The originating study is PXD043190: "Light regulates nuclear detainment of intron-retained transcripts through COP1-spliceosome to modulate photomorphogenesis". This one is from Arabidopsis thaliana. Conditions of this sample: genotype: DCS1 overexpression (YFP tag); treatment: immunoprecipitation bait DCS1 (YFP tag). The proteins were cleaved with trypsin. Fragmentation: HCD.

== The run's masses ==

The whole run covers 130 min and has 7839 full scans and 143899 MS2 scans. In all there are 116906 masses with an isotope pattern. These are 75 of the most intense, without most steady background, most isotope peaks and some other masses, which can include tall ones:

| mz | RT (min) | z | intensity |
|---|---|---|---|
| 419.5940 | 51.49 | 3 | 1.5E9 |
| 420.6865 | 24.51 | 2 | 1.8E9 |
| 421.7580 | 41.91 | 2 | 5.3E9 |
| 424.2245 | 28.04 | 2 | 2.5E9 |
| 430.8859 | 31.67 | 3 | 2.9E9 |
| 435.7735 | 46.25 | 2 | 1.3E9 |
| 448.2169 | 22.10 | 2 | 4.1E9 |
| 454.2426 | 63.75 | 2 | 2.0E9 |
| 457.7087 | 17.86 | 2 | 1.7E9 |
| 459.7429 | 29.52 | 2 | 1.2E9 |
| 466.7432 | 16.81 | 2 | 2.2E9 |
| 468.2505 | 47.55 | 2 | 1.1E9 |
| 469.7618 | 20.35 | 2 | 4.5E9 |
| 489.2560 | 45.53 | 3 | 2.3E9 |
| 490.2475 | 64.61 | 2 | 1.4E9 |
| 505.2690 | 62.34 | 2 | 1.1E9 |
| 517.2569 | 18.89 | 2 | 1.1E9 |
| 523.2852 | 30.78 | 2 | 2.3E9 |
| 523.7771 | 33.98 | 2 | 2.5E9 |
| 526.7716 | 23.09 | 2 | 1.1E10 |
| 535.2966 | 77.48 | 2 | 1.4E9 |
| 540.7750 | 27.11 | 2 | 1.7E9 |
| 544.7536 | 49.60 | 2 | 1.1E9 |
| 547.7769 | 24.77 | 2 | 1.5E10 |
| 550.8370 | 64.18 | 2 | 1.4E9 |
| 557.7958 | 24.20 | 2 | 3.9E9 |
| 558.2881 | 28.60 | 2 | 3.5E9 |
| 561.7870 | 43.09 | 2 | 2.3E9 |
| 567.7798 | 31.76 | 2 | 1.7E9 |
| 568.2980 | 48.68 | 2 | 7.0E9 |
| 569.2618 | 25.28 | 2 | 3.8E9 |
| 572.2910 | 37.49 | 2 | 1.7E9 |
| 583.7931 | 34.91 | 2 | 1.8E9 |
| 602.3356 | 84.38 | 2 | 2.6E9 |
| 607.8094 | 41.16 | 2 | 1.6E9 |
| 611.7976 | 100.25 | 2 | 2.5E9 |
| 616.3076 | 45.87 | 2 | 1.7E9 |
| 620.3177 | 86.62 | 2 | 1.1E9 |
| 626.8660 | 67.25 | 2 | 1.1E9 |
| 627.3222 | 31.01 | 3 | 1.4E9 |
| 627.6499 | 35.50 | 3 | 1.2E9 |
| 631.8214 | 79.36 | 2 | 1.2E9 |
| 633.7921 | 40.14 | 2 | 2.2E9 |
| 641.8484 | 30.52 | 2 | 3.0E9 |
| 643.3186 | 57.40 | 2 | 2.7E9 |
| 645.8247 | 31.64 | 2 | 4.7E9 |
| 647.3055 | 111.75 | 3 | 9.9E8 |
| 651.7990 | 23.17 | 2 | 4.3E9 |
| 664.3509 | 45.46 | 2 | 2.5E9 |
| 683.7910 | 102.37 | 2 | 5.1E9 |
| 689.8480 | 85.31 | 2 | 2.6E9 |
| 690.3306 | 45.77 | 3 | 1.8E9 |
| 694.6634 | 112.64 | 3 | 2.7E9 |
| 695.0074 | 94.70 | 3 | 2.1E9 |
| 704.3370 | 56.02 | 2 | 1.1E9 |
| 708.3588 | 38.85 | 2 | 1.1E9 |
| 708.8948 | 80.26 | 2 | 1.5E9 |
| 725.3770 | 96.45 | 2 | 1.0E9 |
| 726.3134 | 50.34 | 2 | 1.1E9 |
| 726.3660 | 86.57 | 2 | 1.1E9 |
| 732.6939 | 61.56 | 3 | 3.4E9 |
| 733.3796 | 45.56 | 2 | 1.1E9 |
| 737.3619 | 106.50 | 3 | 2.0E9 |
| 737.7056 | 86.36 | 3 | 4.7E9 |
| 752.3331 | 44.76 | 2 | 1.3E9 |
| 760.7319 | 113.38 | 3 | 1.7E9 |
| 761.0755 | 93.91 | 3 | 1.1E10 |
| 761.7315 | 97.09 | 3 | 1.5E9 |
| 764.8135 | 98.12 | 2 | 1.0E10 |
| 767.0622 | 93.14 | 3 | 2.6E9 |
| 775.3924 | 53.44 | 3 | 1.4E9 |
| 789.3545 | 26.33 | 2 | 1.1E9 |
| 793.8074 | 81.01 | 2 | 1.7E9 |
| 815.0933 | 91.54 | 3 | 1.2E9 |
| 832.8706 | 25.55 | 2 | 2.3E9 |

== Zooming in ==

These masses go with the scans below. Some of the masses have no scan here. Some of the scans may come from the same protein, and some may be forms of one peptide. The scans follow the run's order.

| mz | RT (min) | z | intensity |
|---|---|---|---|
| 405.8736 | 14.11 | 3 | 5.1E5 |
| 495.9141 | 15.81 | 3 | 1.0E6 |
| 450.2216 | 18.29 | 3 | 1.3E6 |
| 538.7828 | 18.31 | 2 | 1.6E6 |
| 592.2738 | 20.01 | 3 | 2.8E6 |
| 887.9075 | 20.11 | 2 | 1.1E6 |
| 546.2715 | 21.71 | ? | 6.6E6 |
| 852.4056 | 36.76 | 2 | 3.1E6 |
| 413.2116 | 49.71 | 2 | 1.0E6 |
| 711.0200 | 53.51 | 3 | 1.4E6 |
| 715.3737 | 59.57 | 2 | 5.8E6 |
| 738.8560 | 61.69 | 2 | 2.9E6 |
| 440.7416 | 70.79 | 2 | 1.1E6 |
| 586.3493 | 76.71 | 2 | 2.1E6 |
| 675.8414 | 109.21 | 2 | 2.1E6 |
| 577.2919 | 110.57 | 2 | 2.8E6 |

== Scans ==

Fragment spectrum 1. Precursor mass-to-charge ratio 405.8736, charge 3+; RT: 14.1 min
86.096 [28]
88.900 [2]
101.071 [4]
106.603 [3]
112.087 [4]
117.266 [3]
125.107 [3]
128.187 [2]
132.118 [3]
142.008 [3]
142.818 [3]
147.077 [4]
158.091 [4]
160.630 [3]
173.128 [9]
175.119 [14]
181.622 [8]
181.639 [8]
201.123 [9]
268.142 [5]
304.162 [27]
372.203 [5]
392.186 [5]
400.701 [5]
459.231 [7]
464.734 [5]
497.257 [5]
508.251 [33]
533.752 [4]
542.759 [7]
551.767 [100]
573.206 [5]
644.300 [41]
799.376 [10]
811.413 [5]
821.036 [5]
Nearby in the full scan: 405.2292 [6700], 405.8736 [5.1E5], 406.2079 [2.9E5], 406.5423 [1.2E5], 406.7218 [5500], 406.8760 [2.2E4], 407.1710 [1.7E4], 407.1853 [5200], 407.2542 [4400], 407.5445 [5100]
Possible identities:
  LSSQRPGGEER, probability 0.99
Fragment ions: imm L/I = 86.096 | imm Q = 101.071 | imm R-NH3 = 112.087 | y_1-NH3 = 158.091 | a_2 = 173.128 | y_1 = 175.119 | b_2 = 201.123 | y_2 = 304.162 | y_7 2+ = 400.701 | internal-SSQR = 459.231 | y_8 2+ = 464.734 | y_9 2+ = 508.251 | y_10-H2O 2+ = 542.759 | y_10 2+ = 551.767 | y_6 = 644.300

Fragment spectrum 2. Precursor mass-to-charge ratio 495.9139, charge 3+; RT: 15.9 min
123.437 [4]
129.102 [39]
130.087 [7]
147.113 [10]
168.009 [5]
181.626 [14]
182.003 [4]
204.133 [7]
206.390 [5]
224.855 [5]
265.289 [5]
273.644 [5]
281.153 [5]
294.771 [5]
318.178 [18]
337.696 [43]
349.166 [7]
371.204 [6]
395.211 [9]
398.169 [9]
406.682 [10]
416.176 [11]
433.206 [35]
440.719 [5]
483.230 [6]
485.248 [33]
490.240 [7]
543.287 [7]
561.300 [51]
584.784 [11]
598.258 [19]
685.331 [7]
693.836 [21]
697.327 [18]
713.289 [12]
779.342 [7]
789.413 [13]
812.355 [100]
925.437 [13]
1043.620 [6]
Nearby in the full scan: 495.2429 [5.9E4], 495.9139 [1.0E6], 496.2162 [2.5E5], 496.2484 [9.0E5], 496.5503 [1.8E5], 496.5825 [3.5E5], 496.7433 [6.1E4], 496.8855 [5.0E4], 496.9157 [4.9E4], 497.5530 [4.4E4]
Possible identities:
  VDRNPDDIKDNGK, probability 0.99
Fragment ions: y_1-H2O = 129.102 | y_1-NH3 = 130.087 | y_1 = 147.113 | y_2 = 204.133 | y_5 2+ = 281.153 | y_3 = 318.178 | y_6 2+ = 337.696 | b_6 2+ = 349.166 | b_3 = 371.204 | y_7 2+ = 395.211 | b_7-NH3 2+ = 398.169 | b_7 2+ = 406.682 | y_4-NH3 = 416.176 | y_4 = 433.206 | internal-DRNP = 483.230 | b_4 = 485.248 | parent-NH3 3+ = 490.240 | y_5-H2O = 543.287 | y_5 = 561.300 | b_10 2+ = 584.784 | y_12 2+ = 693.836 | b_6 = 697.327 | y_7 = 789.413 | b_7 = 812.355 | b_8 = 925.437

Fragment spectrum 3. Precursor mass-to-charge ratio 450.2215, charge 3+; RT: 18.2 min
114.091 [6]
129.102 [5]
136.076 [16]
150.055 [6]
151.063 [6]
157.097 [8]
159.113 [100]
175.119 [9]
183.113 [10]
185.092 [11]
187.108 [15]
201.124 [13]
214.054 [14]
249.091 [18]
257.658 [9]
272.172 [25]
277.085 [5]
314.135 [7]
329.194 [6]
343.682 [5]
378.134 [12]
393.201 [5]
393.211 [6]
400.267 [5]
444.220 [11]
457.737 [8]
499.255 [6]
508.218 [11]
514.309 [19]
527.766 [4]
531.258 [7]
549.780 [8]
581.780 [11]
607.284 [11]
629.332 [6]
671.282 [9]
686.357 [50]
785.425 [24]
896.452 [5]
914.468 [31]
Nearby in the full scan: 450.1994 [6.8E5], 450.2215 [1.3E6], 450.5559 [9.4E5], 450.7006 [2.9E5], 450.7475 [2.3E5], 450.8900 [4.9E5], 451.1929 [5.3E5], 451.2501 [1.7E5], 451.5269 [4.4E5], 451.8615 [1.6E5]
Possible identities:
  SVTM[+15.9949]EVGDNKPR, probability 0.99
Fragment ions: internal-VG-CO = 129.102 | internal-VG = 157.097 | a_2 = 159.113 | y_1 = 175.119 | internal-VT-H2O = 183.113 | b_2 = 187.108 | internal-VT = 201.124 | internal-TM[+15.9949] = 249.091 | y_4 2+ = 257.658 | y_2 = 272.172 | internal-M[+15.9949]E = 277.085 | y_6 2+ = 343.682 | internal-TM[+15.9949]E = 378.134 | y_3 = 400.267 | parent-H2O 3+ = 444.220 | y_8 2+ = 457.737 | y_9-CH4SO 2+ = 499.255 | y_4 = 514.309 | y_9 2+ = 531.258 | y_10-CH4SO 2+ = 549.780 | y_10 2+ = 581.780 | y_5 = 629.332 | y_6 = 686.357 | y_7 = 785.425 | y_8-H2O = 896.452 | y_8 = 914.468

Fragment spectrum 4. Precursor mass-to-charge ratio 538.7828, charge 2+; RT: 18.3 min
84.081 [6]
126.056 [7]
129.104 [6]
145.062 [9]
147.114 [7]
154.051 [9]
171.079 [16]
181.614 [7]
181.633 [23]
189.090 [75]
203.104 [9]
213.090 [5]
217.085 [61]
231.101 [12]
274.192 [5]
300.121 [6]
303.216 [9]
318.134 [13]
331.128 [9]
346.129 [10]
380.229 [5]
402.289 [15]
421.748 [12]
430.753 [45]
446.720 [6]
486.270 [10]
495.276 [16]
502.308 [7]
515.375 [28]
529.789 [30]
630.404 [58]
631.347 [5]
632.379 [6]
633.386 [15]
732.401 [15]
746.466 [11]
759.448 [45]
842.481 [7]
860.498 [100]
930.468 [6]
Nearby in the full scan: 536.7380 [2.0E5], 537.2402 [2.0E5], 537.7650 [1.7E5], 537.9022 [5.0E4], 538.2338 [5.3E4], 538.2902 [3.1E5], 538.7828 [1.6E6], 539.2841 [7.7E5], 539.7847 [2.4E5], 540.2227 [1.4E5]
Possible identities:
  SETEDIVRK, probability 0.99
Fragment ions: imm K-NH3 = 84.081 | y_1-H2O = 129.104 | y_1 = 147.114 | a_2 = 189.090 | internal-ET-CO = 203.104 | internal-ET-H2O = 213.090 | b_2 = 217.085 | internal-ET = 231.101 | b_3-H2O = 300.121 | y_2 = 303.216 | b_3 = 318.134 | internal-TED = 346.129 | y_6 2+ = 380.229 | y_3 = 402.289 | y_7-H2O 2+ = 421.748 | y_7 2+ = 430.753 | y_8-H2O 2+ = 486.270 | y_8 2+ = 495.276 | y_4 = 515.375 | parent-H2O 2+ = 529.789 | y_5 = 630.404 | y_6 = 759.448 | y_7-H2O = 842.481 | y_7 = 860.498 | b_8 = 930.468

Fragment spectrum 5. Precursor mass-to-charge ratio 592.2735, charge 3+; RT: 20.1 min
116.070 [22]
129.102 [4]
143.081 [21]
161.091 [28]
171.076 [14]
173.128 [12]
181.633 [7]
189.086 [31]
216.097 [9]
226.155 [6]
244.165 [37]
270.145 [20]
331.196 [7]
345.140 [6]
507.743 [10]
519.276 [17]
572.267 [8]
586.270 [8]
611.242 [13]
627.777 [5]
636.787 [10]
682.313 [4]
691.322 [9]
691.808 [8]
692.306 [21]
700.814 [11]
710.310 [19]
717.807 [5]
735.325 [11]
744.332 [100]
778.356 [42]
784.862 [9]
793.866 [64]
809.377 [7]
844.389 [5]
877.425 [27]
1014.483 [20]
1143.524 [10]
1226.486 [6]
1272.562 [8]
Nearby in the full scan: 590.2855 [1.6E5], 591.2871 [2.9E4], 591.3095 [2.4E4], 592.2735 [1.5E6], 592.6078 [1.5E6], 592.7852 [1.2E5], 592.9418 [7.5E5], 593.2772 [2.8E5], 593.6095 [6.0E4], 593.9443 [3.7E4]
Possible identities:
  STVSQEEHVSGDTSSPK, probability 0.99
Fragment ions: y_1-H2O = 129.102 | a_2 = 161.091 | b_2-H2O = 171.076 | b_2 = 189.086 | internal-SQ = 216.097 | y_2-H2O = 226.155 | y_2 = 244.165 | b_3-H2O = 270.145 | y_3 = 331.196 | internal-SQE = 345.140 | y_10 2+ = 507.743 | y_5 = 519.276 | y_11 2+ = 572.267 | parent-H2O 3+ = 586.270 | y_12-H2O 2+ = 627.777 | y_12 2+ = 636.787 | y_7 = 691.322 | y_13-H2O 2+ = 691.808 | y_13-NH3 2+ = 692.306 | y_13 2+ = 700.814 | y_14-H2O 2+ = 735.325 | y_14 2+ = 744.332 | y_8 = 778.356 | y_15-H2O 2+ = 784.862 | y_15 2+ = 793.866 | y_16 2+ = 844.389 | y_9 = 877.425 | y_10 = 1014.483 | y_11 = 1143.524 | y_12 = 1272.562

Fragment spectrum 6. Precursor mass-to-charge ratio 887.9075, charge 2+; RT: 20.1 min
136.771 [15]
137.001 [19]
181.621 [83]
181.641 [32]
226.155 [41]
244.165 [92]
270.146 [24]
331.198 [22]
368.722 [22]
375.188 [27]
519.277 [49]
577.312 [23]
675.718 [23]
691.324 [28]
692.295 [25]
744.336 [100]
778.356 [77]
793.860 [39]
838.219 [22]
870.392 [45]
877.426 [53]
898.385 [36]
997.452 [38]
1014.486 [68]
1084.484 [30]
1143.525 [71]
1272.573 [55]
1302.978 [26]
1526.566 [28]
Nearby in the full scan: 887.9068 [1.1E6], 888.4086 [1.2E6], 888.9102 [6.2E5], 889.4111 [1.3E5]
The same neutral mass as scan 5, in a different charge state and at about the same time. The peaks in common include that scan's y_7, y_8, y_9, y_10, y_11, y_12, y_14 2+ and y_15 2+.
Possible identities:
  STVSQEEHVSGDTSSPK, probability 0.99
Fragment ions: y_2-H2O = 226.155 | y_2 = 244.165 | b_3-H2O = 270.146 | y_3 = 331.198 | b_4 = 375.188 | y_5 = 519.277 | y_7 = 691.324 | y_13-NH3 2+ = 692.295 | y_14 2+ = 744.336 | y_8 = 778.356 | y_15 2+ = 793.860 | a_8 = 870.392 | y_9 = 877.426 | b_8 = 898.385 | b_9 = 997.452 | y_10 = 1014.486 | b_10 = 1084.484 | y_11 = 1143.525 | y_12 = 1272.573

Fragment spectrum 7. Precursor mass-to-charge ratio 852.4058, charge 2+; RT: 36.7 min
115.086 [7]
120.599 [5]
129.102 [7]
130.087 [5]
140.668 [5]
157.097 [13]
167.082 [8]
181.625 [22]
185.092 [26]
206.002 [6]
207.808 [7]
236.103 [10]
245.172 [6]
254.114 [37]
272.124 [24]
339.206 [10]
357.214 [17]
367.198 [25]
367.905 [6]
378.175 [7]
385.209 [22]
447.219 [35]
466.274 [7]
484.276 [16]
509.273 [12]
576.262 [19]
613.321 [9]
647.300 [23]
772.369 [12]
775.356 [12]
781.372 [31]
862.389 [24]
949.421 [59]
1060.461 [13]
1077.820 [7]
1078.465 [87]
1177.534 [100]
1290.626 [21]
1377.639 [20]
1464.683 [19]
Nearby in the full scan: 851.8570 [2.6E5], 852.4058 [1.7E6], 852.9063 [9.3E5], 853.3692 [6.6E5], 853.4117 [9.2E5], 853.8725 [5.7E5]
Possible identities:
  AAPSSIVESSQAEGGGEK, probability 0.99
Fragment ions: a_2 = 115.086 | y_1-H2O = 129.102 | y_1-NH3 = 130.087 | internal-PS-CO = 157.097 | internal-PS-H2O = 167.082 | internal-PS = 185.092 | internal-PSS-H2O = 254.114 | internal-PSS = 272.124 | internal-PSSI = 385.209 | y_5 = 447.219 | internal-PSSIV = 484.276 | b_6-H2O = 509.273 | y_6 = 576.262 | internal-PSSIVE = 613.321 | y_7 = 647.300 | y_16-H2O 2+ = 772.369 | y_8 = 775.356 | y_16 2+ = 781.372 | y_9 = 862.389 | y_10 = 949.421 | y_11-H2O = 1060.461 | y_11 = 1078.465 | y_12 = 1177.534 | y_13 = 1290.626 | y_14 = 1377.639 | y_15 = 1464.683

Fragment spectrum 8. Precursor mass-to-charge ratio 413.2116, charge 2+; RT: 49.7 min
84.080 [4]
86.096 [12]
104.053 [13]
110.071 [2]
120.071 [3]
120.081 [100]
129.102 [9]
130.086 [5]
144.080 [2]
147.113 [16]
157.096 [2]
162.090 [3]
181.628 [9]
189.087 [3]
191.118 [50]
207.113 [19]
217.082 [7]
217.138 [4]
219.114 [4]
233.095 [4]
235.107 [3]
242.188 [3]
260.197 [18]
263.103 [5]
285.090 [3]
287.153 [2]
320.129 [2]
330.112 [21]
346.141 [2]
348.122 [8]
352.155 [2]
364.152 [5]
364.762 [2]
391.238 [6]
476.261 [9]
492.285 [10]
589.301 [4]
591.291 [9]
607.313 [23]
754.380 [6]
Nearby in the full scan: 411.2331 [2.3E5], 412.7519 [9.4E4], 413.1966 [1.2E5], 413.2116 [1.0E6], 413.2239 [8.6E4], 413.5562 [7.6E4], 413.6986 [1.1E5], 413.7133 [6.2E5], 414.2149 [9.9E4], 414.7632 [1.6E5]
Possible identities:
  AFDTMLK, probability 0.99
Fragment ions: imm K-NH3 = 84.080 | imm L/I = 86.096 | imm M = 104.053 | imm F = 120.081 | y_1-H2O = 129.102 | y_1-NH3 = 130.086 | y_1 = 147.113 | internal-DT-CO = 189.087 | a_2 = 191.118 | internal-DT = 217.082 | b_2 = 219.114 | internal-TM = 233.095 | internal-FD-CO = 235.107 | y_2-H2O = 242.188 | y_2 = 260.197 | internal-FD = 263.103 | internal-DTM-H2O = 330.112 | internal-FDT-H2O = 346.141 | internal-DTM = 348.122 | internal-FDT = 364.152 | y_3 = 391.238 | y_4 = 492.285 | y_5-H2O = 589.301 | y_5 = 607.313 | y_6 = 754.380

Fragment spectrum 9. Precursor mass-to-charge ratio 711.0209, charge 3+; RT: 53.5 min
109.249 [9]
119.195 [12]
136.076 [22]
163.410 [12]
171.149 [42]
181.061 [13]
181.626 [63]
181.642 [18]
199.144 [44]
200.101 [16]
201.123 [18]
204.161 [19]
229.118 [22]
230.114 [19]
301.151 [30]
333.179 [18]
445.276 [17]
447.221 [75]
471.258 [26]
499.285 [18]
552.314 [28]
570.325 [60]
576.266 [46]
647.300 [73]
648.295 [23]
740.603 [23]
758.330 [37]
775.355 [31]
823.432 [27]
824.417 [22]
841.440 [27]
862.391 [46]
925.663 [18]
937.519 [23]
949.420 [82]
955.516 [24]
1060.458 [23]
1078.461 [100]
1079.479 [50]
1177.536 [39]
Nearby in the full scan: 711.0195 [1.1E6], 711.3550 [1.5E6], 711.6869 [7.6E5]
Against scan 7, this peptide measures about 427.24 Da heavier. Recurring here: scan 7's y_5, y_6, y_7, y_8, y_9, y_10, y_11 and y_12.
Possible identities:
  VVTQAAPSSIVESSQAEGGGEK, probability 0.99
Fragment ions: a_2 = 171.149 | b_2 = 199.144 | internal-VT = 201.123 | internal-VE = 229.118 | internal-TQ = 230.114 | internal-TQA = 301.151 | y_3 = 333.179 | y_5 = 447.221 | b_5 = 499.285 | b_6-H2O = 552.314 | b_6 = 570.325 | y_6 = 576.266 | y_7 = 647.300 | y_8-NH3 = 758.330 | y_8 = 775.355 | b_9-H2O = 823.432 | b_9-NH3 = 824.417 | b_9 = 841.440 | y_9 = 862.391 | y_10 = 949.420 | y_11-H2O = 1060.458 | y_11 = 1078.461 | y_12 = 1177.536

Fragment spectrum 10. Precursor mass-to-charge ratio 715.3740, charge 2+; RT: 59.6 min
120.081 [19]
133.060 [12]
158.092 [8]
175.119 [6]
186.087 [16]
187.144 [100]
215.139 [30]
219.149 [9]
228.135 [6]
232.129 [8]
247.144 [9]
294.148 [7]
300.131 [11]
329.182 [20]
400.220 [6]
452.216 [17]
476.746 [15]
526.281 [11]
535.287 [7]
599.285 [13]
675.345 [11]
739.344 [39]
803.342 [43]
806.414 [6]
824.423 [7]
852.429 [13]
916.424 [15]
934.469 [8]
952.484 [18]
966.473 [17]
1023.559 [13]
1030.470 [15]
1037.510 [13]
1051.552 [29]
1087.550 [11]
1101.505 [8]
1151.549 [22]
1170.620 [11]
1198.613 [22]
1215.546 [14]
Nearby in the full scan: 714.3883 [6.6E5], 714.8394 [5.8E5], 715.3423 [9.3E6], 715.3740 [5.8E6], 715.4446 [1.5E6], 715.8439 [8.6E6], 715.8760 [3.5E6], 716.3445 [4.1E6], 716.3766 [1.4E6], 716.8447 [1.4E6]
Possible identities:
  ELAGRPAEQVFVN, probability 0.98
Fragment ions: imm F = 120.081 | y_1 = 133.060 | a_2 = 215.139 | y_2 = 232.129 | b_9 2+ = 476.746 | b_10 2+ = 526.281 | b_8 = 824.423 | b_9-H2O = 934.469 | b_9 = 952.484 | a_10 = 1023.559 | b_10 = 1051.552 | a_11 = 1170.620 | b_11 = 1198.613

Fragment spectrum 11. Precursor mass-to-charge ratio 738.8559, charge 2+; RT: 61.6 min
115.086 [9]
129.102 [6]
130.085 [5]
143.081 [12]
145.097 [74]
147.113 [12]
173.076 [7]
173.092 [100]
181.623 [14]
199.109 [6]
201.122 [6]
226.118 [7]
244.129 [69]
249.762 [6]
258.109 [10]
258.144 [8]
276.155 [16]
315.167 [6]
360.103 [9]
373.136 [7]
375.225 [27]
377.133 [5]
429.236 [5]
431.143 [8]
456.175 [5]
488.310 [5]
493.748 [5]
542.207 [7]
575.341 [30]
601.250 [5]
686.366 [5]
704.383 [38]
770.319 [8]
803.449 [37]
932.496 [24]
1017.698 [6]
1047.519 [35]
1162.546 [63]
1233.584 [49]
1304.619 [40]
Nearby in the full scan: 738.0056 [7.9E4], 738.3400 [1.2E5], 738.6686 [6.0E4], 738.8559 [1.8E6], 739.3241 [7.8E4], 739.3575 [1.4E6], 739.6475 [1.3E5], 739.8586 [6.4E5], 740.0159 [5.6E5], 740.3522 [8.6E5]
Possible identities:
  TAAADDEVESIVEK, probability 0.99
Fragment ions: internal-AA-CO = 115.086 | y_1-H2O = 129.102 | y_1-NH3 = 130.085 | internal-AA = 143.081 | a_2 = 145.097 | y_1 = 147.113 | b_2 = 173.092 | internal-SI = 201.122 | b_3-H2O = 226.118 | b_3 = 244.129 | internal-AAD = 258.109 | y_2-H2O = 258.144 | y_2 = 276.155 | b_4 = 315.167 | internal-DDE = 360.103 | internal-AADD = 373.136 | y_3 = 375.225 | internal-VESI = 429.236 | internal-ADDE = 431.143 | y_4 = 488.310 | y_5 = 575.341 | y_6-H2O = 686.366 | y_6 = 704.383 | y_7 = 803.449 | y_8 = 932.496 | y_9 = 1047.519 | y_10 = 1162.546 | y_11 = 1233.584 | y_12 = 1304.619

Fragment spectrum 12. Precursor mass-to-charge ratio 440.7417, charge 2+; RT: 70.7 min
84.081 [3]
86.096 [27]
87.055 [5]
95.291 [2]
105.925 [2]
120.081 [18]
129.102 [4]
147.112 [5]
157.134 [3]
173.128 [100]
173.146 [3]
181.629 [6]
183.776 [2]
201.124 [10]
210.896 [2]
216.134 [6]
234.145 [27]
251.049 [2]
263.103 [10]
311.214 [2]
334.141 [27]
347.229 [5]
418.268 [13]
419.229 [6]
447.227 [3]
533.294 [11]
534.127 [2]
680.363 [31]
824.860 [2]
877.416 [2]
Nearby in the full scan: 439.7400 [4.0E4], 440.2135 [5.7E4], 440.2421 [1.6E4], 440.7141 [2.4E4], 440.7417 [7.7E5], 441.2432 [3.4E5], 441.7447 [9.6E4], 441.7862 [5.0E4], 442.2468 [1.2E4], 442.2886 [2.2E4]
Possible identities:
  SLFDAISK, probability 0.85
  SIFDALSK, probability 0.10
Leucine and isoleucine cannot be told apart here.
Fragment ions (top candidate): imm K-NH3 = 84.081 | imm L/I = 86.096 | imm F = 120.081 | y_1-H2O = 129.102 | y_1 = 147.112 | a_2 = 173.128 | b_2 = 201.124 | y_2-H2O = 216.134 | y_2 = 234.145 | internal-FD = 263.103 | internal-FDA = 334.141 | y_3 = 347.229 | y_4 = 418.268 | internal-LFDA = 447.227 | y_5 = 533.294 | y_6 = 680.363

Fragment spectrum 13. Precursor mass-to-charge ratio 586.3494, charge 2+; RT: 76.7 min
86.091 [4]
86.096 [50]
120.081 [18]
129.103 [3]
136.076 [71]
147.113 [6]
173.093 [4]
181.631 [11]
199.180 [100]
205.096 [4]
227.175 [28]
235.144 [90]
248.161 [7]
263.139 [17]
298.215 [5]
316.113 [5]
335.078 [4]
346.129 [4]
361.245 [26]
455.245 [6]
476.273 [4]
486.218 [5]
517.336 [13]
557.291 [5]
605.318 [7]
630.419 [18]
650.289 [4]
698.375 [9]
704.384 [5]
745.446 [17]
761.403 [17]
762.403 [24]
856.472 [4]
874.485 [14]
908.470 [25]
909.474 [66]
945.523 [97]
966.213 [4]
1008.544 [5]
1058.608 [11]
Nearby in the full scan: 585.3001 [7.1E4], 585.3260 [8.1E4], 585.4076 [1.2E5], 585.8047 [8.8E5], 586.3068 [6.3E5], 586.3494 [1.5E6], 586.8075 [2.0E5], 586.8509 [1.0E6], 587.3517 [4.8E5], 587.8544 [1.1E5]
Possible identities:
  IIAEDLGVITK, probability 0.99
Fragment ions: imm L/I = 86.096 | y_1-H2O = 129.103 | y_1 = 147.113 | a_2 = 199.180 | b_2 = 227.175 | y_2 = 248.161 | b_3 = 298.215 | internal-AED = 316.113 | y_3 = 361.245 | y_5 = 517.336 | y_6 = 630.419 | y_7 = 745.446 | y_8-H2O = 856.472 | y_8 = 874.485 | y_9 = 945.523 | y_10 = 1058.608
Probably co-isolated: YVFGVEDTLK, charge 2, m/z 585.80; its peaks: b_2 = 263.139 | y_4 = 476.273 | y_5 = 605.318 | y_6 = 704.384 | y_7 = 761.403 | y_8 = 908.470

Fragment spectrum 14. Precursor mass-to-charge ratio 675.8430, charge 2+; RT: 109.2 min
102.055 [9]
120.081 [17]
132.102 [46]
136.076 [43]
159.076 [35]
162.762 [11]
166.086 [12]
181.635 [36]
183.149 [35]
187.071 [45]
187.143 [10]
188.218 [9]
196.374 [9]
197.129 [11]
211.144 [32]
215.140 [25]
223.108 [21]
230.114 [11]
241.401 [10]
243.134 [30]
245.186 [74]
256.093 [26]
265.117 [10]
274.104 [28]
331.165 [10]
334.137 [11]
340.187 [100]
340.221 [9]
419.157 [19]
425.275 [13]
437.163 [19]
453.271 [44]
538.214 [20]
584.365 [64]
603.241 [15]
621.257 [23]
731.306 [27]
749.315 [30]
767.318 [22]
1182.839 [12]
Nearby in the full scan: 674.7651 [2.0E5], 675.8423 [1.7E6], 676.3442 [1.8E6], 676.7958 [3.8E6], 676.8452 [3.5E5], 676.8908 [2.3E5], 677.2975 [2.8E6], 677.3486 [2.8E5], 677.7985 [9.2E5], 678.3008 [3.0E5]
Possible identities:
  DASYTTQPLELL, probability 0.99
Fragment ions: imm E = 102.055 | y_1 = 132.102 | imm Y = 136.076 | a_2 = 159.076 | internal-PL-CO = 183.149 | b_2 = 187.071 | internal-PL = 211.144 | internal-LE-CO = 215.140 | internal-TQ = 230.114 | internal-LE = 243.134 | y_2 = 245.186 | b_3-H2O = 256.093 | internal-YT = 265.117 | b_3 = 274.104 | internal-PLE = 340.187 | b_4-H2O = 419.157 | b_4 = 437.163 | internal-PLEL = 453.271 | b_5 = 538.214 | y_5 = 584.365 | b_6-H2O = 621.257 | b_7-H2O = 749.315 | b_7 = 767.318

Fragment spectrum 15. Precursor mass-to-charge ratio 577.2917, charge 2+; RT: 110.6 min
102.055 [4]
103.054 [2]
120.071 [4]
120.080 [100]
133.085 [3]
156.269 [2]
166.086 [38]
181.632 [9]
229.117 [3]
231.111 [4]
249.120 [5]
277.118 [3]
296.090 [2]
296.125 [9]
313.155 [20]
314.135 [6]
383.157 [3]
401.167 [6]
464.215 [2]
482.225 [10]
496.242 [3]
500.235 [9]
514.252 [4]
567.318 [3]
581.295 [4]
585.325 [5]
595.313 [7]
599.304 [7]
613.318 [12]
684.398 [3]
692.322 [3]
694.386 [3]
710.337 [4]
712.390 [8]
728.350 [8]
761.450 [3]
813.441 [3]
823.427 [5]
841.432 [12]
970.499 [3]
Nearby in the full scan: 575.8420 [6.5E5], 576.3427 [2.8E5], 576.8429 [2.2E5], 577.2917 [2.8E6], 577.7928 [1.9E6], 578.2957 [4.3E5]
Possible identities:
  LPSESVVEFF, probability 0.99
Fragment ions: imm E = 102.055 | imm F = 120.080 | y_1 = 166.086 | internal-VE = 229.117 | internal-EF = 277.118 | internal-PSE-H2O = 296.125 | y_2 = 313.155 | internal-PSE = 314.135 | internal-PSES = 401.167 | b_5-H2O = 496.242 | internal-PSESV = 500.235 | b_5 = 514.252 | a_6 = 585.325 | b_6-H2O = 595.313 | internal-PSESVV = 599.304 | b_6 = 613.318 | a_7 = 684.398 | b_7 = 712.390 | a_8 = 813.441 | b_8-H2O = 823.427 | b_8 = 841.432 | b_9-H2O = 970.499

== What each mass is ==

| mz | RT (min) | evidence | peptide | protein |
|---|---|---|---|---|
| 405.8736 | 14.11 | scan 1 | LSSQRPGGEER | BIG5 |
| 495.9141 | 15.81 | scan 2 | VDRNPDDIKDNGK | BIG5 |
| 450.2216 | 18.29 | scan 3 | SVTM[+15.9949]EVGDNKPR | BIG5 |
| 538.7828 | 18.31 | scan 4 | SETEDIVRK | BIG5 |
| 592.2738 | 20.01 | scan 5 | STVSQEEHVSGDTSSPK | BIG5 |
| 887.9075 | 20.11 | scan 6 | STVSQEEHVSGDTSSPK | BIG5 |
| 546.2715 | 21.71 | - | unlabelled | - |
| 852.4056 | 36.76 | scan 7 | AAPSSIVESSQAEGGGEK | BIG5 |
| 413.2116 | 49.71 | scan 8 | AFDTMLK | BIG5 |
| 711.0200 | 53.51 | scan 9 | VVTQAAPSSIVESSQAEGGGEK | BIG5 |
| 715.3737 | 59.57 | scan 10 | ELAGRPAEQVFVN | BIG5 |
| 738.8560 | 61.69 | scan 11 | TAAADDEVESIVEK | BIG5 |
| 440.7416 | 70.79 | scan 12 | SLFDAISK | DPE1 |
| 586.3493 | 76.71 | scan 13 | IIAEDLGVITK | DPE1 |
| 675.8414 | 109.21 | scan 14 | DASYTTQPLELL | BIG5 |
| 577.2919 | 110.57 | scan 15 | LPSESVVEFF | BIG5 |

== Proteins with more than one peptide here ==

- Scans 1, 2, 3, 4, 5, 6, 7, 8, 9, 10, 11, 14 and 15: 12 peptides of Brefeldin A-inhibited guanine nucleotide-exchange protein 5 (BIG5, F4IXW2). These scans cover residues 10-16, 39-60, 244-260, 772-782, 804-812, 852-863, 973-985, 989-998, 1136-1149, 1382-1393 and 1421-1433 of its 1739 residues.
- Scans 12 and 13: 2 peptides of 4-alpha-glucanotransferase DPE1, chloroplastic/amyloplastic (DPE1, Q9LV91). These scans cover residues 403-410 and 417-427 of its 576 residues.